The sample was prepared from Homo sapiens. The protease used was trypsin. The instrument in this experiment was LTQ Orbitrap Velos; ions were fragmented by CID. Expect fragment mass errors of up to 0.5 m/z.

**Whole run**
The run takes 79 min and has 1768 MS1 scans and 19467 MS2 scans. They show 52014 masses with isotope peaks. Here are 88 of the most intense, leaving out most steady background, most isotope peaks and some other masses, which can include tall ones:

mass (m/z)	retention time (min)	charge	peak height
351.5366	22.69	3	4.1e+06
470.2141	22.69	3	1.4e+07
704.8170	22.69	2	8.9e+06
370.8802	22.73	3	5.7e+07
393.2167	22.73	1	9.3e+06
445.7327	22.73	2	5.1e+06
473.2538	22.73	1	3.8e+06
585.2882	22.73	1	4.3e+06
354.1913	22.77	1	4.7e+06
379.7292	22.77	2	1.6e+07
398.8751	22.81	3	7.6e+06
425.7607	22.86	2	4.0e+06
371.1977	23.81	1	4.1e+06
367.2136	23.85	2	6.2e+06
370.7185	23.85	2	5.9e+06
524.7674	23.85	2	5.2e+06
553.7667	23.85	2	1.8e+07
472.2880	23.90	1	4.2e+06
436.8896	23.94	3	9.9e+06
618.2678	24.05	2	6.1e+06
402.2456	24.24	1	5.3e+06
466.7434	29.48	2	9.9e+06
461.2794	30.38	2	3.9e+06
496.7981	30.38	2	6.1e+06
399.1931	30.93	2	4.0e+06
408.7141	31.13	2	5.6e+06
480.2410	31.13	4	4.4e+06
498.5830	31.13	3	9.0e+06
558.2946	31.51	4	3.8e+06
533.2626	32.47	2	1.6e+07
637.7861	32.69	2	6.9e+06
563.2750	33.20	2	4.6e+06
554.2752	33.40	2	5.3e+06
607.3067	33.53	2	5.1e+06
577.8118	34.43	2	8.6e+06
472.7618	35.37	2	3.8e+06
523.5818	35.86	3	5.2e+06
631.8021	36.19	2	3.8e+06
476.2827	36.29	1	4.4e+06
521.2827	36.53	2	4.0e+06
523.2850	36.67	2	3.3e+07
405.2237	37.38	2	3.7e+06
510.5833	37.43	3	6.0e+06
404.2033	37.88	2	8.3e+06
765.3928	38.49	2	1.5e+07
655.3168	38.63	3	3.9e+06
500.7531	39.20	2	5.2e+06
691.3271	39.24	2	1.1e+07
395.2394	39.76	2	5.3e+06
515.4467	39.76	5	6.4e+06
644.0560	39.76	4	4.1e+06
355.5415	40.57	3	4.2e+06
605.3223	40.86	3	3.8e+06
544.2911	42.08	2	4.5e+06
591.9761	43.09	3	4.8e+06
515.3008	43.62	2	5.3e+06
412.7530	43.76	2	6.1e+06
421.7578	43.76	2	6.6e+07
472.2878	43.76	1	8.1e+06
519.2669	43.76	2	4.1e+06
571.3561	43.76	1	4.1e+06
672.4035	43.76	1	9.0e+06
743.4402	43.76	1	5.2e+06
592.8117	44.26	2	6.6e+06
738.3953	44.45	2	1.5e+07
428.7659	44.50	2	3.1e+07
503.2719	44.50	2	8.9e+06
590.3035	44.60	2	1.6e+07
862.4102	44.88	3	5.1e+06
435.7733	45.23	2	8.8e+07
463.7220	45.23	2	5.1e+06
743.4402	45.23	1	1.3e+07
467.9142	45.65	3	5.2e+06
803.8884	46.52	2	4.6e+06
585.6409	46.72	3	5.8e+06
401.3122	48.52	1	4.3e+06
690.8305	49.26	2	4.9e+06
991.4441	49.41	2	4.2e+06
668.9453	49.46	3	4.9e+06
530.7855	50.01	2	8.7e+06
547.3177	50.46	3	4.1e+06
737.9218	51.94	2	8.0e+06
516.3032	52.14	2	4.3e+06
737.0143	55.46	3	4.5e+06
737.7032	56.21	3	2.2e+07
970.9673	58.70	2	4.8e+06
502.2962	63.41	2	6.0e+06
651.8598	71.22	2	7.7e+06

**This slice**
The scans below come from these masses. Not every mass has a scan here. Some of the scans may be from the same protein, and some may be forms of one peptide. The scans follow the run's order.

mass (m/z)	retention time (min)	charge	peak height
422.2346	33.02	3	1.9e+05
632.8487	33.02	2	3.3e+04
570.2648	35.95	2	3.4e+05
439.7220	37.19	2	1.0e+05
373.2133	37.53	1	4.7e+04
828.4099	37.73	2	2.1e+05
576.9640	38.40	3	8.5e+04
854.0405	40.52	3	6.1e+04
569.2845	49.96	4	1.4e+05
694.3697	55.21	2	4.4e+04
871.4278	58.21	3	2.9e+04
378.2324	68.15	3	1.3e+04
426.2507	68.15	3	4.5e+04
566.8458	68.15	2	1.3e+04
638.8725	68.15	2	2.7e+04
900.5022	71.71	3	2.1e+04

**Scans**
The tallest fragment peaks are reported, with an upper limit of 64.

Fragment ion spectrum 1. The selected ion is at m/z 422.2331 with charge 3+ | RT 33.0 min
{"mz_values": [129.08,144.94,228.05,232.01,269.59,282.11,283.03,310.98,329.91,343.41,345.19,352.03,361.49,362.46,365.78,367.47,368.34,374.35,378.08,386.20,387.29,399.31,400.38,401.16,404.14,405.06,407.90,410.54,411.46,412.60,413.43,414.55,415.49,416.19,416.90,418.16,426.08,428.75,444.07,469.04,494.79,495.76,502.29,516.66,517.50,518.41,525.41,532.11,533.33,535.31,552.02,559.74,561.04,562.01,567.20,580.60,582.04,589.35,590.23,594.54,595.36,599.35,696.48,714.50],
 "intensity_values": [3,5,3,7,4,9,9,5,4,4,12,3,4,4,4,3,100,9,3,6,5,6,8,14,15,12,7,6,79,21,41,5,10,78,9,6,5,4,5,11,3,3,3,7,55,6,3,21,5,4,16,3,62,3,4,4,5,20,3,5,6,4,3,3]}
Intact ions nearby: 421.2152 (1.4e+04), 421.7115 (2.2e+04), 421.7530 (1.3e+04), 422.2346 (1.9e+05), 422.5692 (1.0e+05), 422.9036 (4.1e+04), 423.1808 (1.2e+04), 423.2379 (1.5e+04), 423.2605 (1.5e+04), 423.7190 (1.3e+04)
Putative IDs:
1. SGSPDVKGPPPVK (secure)
Protein: DNA-binding protein SATB2 (SATB2, Q9UPW6)
Identified fragments:
y8++: 411.46
y11++: 561.04
y10++: 517.50
b9++: 413.43
y12++: 589.35
y11-H2O++: 552.02
b9-H2O++: 404.14
y9++: 469.04
y11+++: 374.35
b3: 232.01
b5: 444.07
b2: 144.94

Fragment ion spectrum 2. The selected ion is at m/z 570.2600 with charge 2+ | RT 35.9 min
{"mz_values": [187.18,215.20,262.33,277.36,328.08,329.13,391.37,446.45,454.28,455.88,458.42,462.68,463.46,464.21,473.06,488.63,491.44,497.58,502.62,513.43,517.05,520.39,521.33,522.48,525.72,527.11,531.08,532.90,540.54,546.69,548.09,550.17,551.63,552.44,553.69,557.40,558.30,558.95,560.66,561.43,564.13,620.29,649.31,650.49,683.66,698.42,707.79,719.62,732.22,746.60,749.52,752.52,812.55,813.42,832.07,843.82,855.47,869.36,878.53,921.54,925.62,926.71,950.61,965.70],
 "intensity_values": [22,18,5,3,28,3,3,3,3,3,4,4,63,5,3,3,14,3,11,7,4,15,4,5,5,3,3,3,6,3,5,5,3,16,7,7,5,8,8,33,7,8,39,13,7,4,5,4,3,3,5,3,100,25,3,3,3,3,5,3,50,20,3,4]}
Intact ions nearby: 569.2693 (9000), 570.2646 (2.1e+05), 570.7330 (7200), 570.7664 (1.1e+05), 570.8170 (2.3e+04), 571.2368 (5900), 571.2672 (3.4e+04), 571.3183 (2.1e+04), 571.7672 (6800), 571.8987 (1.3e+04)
Putative IDs:
1. DVIYEEESR (secure)
Protein: DNA-binding protein SATB2 (SATB2, Q9UPW6)
Identified fragments:
y6: 812.55
y7++: 463.46
y7: 925.62
y5: 649.31
parent-H2O++: 561.43
b3: 328.08
y6 isotope: 813.42
a2: 187.18
y7 isotope: 926.71
b2: 215.20
y4: 520.39
b4: 491.44
y5 isotope: 650.49
b5: 620.29
b7: 878.53
y2: 262.33
b6: 749.52
b8: 965.70
y4 isotope: 521.33
y3: 391.37

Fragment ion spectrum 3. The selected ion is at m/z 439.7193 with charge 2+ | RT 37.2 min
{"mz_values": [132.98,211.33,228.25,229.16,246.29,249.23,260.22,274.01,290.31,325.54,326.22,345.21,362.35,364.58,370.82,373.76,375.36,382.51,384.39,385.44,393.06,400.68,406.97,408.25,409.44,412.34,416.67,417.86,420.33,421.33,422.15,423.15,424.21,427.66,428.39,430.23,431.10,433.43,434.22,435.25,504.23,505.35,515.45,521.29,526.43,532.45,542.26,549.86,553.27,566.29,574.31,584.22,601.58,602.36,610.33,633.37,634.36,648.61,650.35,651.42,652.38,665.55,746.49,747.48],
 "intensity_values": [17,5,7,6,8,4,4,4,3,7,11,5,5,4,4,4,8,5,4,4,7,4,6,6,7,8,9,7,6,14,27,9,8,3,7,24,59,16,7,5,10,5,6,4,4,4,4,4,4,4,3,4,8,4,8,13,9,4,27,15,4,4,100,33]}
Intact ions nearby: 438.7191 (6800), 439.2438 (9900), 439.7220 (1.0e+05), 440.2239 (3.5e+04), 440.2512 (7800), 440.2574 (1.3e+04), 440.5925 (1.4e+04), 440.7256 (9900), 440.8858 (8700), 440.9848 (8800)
Putative IDs:
1. ARFEELN (probable)
Protein: Heat shock cognate 71 kDa protein (HSPA8, P11142) (or a close relative)
Identified fragments:
b6: 746.49
parent-H2O++: 431.10
b6 isotope: 747.48
y5: 651.42
b5: 633.37
y4 or b4: 504.23
y2: 246.29
y5 isotope: 652.38

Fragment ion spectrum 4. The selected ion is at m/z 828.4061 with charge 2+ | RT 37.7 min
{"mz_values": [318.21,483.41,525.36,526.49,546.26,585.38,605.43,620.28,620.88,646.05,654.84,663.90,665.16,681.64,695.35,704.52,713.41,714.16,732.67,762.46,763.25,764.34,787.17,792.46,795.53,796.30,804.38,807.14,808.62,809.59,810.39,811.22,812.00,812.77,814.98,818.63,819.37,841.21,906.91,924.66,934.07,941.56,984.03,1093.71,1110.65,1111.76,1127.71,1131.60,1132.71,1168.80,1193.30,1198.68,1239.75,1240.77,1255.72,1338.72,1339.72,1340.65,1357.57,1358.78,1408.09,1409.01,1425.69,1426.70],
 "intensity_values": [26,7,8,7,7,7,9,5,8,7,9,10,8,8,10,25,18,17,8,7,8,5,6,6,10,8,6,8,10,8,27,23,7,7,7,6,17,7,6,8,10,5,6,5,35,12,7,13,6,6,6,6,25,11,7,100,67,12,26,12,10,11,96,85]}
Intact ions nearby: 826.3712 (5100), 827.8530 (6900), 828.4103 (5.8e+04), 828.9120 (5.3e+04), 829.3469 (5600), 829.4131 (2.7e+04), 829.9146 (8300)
Putative IDs:
1. AVKPEPTNSSVEVSPD (secure)
Protein: DNA-binding protein SATB2 (SATB2, Q9UPW6)
Identified fragments:
b13: 1338.72
b14: 1425.69
b14 isotope: 1426.70
b13 isotope: 1339.72
b11: 1110.65
y13: 1357.57
y3: 318.21
b12: 1239.75
b14++: 713.41
y11: 1131.60
b11 isotope: 1111.76
b12 isotope: 1240.77
b6-NH3: 605.43
b5: 525.36
b9: 924.66
y5: 546.26
y11 isotope: 1132.71
b11-NH3: 1093.71

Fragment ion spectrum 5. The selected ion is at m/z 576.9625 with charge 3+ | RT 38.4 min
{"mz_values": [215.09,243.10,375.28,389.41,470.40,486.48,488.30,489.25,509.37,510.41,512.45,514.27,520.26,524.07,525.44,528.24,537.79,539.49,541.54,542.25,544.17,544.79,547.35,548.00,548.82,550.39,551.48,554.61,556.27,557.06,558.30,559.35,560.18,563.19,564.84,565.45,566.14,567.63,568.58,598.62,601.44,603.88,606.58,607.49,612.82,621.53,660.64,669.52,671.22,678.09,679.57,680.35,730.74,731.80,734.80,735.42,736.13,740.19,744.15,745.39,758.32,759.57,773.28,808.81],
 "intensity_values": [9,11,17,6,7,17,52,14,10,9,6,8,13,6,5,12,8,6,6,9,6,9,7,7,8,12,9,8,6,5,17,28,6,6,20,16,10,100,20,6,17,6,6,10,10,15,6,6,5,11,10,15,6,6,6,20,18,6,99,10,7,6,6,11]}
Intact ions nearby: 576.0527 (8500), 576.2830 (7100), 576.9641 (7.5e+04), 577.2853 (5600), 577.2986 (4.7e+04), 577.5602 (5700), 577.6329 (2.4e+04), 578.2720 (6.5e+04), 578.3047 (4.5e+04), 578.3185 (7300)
Putative IDs:
1. LEEEQEKNQLLAER (secure)
Protein: Transcriptional repressor CTCFL (CTCFL, Q8NI51)
Identified fragments:
y12++: 744.15
y4: 488.30
b9++: 564.84
y5: 601.44
y8++: 486.48
y3: 375.28
b10++: 621.53
y4 isotope: 489.25
b11++: 678.09
y13++: 808.81
b2: 243.10
y11++: 679.57
a2: 215.09
b6: 758.32
y4-H2O: 470.40

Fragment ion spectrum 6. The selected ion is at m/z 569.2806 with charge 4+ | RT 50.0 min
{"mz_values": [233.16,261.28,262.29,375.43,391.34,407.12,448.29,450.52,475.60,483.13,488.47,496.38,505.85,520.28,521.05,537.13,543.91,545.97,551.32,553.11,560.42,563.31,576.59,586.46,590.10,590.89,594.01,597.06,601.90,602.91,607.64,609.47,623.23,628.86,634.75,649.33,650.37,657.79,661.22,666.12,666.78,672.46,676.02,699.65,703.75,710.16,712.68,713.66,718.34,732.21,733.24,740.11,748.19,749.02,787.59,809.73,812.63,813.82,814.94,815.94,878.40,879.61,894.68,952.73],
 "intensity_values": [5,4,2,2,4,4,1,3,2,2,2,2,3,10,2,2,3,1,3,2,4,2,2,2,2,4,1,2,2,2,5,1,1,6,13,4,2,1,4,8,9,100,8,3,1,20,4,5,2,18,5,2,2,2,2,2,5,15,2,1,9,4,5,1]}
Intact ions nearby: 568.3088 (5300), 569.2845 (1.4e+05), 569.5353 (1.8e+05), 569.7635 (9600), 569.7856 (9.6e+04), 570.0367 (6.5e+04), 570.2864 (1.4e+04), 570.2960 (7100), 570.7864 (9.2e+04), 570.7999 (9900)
Relative to scan 2, the neutral mass is about 1134.59 Da heavier. Shared peaks include scan 2's y3, y4, y5 and y6.
Putative IDs:
1. FLNLPQHERDVIYEEESR (secure)
Protein: DNA-binding protein SATB2 (SATB2, Q9UPW6)
Identified fragments:
y16+++: 672.46
y17+++: 710.16
b12++: 732.21
b13++: 813.82
y4: 520.28
b14++: 878.40
y6: 812.63
b6: 713.66
y3: 391.34
y5: 649.33
b2: 261.28
b3: 375.43

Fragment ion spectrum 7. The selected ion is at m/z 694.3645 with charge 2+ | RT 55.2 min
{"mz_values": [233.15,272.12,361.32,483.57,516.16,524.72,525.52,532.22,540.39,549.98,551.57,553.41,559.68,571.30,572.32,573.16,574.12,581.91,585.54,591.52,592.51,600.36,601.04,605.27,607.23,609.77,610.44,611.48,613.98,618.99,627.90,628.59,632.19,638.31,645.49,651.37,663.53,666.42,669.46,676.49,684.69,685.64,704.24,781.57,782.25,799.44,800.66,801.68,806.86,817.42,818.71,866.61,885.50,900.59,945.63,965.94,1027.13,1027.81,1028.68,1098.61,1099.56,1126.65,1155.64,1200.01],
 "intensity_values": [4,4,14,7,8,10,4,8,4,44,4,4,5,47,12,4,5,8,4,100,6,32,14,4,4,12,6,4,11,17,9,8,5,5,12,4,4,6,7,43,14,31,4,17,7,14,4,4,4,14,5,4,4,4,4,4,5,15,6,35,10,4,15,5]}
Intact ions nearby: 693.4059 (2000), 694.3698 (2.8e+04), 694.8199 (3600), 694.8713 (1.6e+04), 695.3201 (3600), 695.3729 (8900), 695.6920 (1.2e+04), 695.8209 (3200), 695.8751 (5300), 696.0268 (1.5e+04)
Putative IDs:
1. TSTPTTDLPIKVD (secure)
Protein: DNA-binding protein SATB2 (SATB2, Q9UPW6)
Identified fragments:
y11-H2O++: 591.52
y5: 571.30
y10++: 549.98
y10: 1098.61
y11++: 600.36
parent-H2O++: 685.64
b12-H2O++: 618.99
b11: 1155.64
y3: 361.32
b8: 817.42
y7: 799.44
y5 isotope: 572.32
y10 isotope: 1099.56
b12++: 627.90
y6-H2O: 666.42
y5-H2O: 553.41
y8: 900.59
b3-H2O: 272.12
b7: 704.24
y2: 233.15

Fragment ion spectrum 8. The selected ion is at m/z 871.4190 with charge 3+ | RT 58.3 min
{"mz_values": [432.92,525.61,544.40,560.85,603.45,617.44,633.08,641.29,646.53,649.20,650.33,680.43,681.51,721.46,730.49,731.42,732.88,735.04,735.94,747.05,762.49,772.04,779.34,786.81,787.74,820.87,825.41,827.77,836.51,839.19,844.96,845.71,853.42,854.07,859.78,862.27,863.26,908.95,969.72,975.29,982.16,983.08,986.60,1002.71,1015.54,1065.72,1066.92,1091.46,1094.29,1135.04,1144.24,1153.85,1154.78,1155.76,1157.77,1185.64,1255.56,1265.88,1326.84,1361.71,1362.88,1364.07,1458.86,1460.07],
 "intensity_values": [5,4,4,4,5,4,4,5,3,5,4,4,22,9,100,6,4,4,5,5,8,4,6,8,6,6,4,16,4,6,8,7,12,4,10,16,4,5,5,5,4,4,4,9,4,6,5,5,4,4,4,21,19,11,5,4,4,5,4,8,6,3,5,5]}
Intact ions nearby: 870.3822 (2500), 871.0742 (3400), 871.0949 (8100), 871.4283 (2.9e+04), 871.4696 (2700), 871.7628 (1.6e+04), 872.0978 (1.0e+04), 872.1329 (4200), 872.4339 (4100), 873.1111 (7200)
Putative IDs:
1. LALPGHAESYNPPPEYLLSEEER at M+1 (outside chance)
2. LALPGHAESYN[Deamidated]PPPEYLLSEEER (outside chance)
Protein: Ribosome biogenesis protein BOP1 (BOP1, Q14137), if the peptide is right
Identified fragments under the best match:
y11++: 681.51
b11: 1153.85
y14-H2O++ or b16-H2O++: 859.78
y6: 762.49
y11: 1361.71
y11 isotope: 1362.88
y12: 1458.86
y20++: 1157.77
b18++: 982.16
y4-H2O: 544.40

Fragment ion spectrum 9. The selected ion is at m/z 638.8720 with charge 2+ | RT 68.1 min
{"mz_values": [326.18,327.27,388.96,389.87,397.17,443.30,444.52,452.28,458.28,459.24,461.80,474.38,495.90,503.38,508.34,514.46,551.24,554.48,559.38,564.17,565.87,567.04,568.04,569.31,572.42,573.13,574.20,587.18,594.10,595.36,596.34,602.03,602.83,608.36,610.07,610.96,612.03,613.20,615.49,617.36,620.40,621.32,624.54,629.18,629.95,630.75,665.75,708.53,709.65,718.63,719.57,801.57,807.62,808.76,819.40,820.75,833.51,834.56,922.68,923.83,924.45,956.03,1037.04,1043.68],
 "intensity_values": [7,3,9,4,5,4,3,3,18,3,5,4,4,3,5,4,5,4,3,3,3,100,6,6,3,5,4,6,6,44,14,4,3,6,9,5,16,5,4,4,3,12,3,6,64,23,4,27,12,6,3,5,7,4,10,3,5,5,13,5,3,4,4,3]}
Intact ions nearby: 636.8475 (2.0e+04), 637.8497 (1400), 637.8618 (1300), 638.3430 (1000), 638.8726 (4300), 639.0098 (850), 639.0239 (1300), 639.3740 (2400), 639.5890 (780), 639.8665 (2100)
Putative IDs:
1. GSPIDVLHGLIR (secure)
Protein: a variant or close relative of Protein Wiz (WIZ, O95785)
Identified fragments:
y10++: 567.04
parent-H2O++: 629.95
y5: 595.36
y6: 708.53
y4: 458.28
y5 isotope: 596.34
y8: 922.68
y6 isotope: 709.65
b8: 819.40
y7: 807.62
b6: 569.31
y8 isotope: 923.83
b6-H2O: 551.24
y7 isotope: 808.76
y4 isotope: 459.24
b5-H2O: 452.28

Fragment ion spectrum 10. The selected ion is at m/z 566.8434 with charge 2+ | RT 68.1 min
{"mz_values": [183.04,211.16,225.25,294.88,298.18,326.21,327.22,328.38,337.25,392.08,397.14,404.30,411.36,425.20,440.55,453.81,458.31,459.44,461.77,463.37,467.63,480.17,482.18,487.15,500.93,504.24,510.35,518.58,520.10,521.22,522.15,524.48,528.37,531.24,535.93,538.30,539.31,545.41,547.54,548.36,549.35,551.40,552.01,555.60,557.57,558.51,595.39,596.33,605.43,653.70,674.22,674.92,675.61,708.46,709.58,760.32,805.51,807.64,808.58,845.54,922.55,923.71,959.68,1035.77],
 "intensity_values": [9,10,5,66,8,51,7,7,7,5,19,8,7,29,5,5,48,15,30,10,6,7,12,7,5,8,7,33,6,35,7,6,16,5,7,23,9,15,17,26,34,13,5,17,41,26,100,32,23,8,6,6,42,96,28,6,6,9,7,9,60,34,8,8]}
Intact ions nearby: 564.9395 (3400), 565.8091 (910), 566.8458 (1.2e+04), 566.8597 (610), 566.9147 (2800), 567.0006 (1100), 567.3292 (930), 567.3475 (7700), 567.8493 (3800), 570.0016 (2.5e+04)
Against scan 9, the neutral mass is about 144.06 Da lighter. The two peak together, so the shorter may have broken off the longer in the ion source. Recurring here: scan 9's y4, y5, y6, y7 and y8. Moved by the same mass: that scan's b6 to 425.20 (b4 here).
Putative IDs:
1. PIDVLHGLIR (secure)
Protein: a variant or close relative of Protein Wiz (WIZ, O95785)
Identified fragments:
y5: 595.39
y6: 708.46
y8: 922.55
b3: 326.21
y4: 458.31
parent-H2O++: 557.57
y8 isotope: 923.71
y9++: 518.58
y5 isotope: 596.33
y8++: 461.77
b4: 425.20
y6 isotope: 709.58
b5: 538.30
y4 isotope: 459.44
b2: 211.16
b8: 845.54
b5 isotope: 539.31
y7: 807.64
a2: 183.04
y9: 1035.77
y7++: 404.30
a3: 298.18
a5: 510.35

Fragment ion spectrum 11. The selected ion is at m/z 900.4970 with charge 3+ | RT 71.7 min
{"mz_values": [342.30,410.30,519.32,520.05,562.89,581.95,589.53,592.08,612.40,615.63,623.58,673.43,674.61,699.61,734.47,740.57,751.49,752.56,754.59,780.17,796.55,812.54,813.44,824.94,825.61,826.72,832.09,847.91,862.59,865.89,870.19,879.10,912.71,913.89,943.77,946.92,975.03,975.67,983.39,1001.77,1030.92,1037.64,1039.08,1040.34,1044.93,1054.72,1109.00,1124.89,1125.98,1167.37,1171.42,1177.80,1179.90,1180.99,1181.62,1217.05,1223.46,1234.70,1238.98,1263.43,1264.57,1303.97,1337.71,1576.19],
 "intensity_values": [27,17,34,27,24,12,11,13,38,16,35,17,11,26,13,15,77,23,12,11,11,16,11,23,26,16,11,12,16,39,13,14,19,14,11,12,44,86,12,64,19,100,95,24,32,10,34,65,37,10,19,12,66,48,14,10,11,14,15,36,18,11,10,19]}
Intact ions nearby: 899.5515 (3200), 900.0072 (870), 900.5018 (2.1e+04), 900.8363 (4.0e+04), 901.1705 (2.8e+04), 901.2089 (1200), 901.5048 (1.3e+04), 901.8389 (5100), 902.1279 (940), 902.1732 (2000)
Putative IDs:
1. NQVPALQPIM[Oxidation]SPGLLSPQLSPQLVR (probable)
Protein: DNA-binding protein SATB2 (SATB2, Q9UPW6)
Identified fragments:
y9: 1037.64
y19++: 1039.08
b7: 751.49
y22++: 1179.90
y10: 1124.89
y18++: 975.03
y5: 612.40
y10 isotope: 1125.98
b24++: 1263.43
b6: 623.58
b20++: 1044.93
b3: 342.30
y6: 699.61
b7 isotope: 752.56
b15: 1576.19
y7: 812.54
y16++: 870.19
b7-NH3: 734.47
b11-H2O: 1177.80
b16++: 832.09
y15++: 796.55
b9-H2O: 943.77
y7 isotope: 813.44

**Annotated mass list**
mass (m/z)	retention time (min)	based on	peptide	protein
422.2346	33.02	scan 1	SGSPDVKGPPPVK	SATB2
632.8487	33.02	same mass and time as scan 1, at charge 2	SGSPDVKGPPPVK	SATB2
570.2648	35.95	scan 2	DVIYEEESR	SATB2
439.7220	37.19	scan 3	ARFEELN	HSPA8 (or a close relative)
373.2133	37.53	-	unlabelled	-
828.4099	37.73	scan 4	AVKPEPTNSSVEVSPD	SATB2
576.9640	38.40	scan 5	LEEEQEKNQLLAER	CTCFL
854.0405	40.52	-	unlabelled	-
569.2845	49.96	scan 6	FLNLPQHERDVIYEEESR	SATB2
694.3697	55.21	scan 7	TSTPTTDLPIKVD	SATB2
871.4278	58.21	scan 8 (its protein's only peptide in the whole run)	LALPGHAESYNPPPEYLLSEEER at M+1 (only a guess)	BOP1, if the peptide is right (rests on one peptide)
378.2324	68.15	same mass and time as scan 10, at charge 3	PIDVLHGLIR	a variant or close relative of WIZ
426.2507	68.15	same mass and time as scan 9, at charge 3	GSPIDVLHGLIR	a variant or close relative of WIZ
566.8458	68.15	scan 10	PIDVLHGLIR	a variant or close relative of WIZ
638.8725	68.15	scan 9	GSPIDVLHGLIR	a variant or close relative of WIZ
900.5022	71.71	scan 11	NQVPALQPIM[Oxidation]SPGLLSPQLSPQLVR	SATB2

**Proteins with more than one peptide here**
- Scans 1, 2, 4, 6, 7 and 11: 6 peptides of DNA-binding protein SATB2 (SATB2, Q9UPW6). These scans cover residues 18-30, 284-308, 348-363, 465-477 and 544-561 of its 733 residues.
- Scans 9 and 10: 2 peptides of Protein Wiz (WIZ, O95785) or of its close relatives.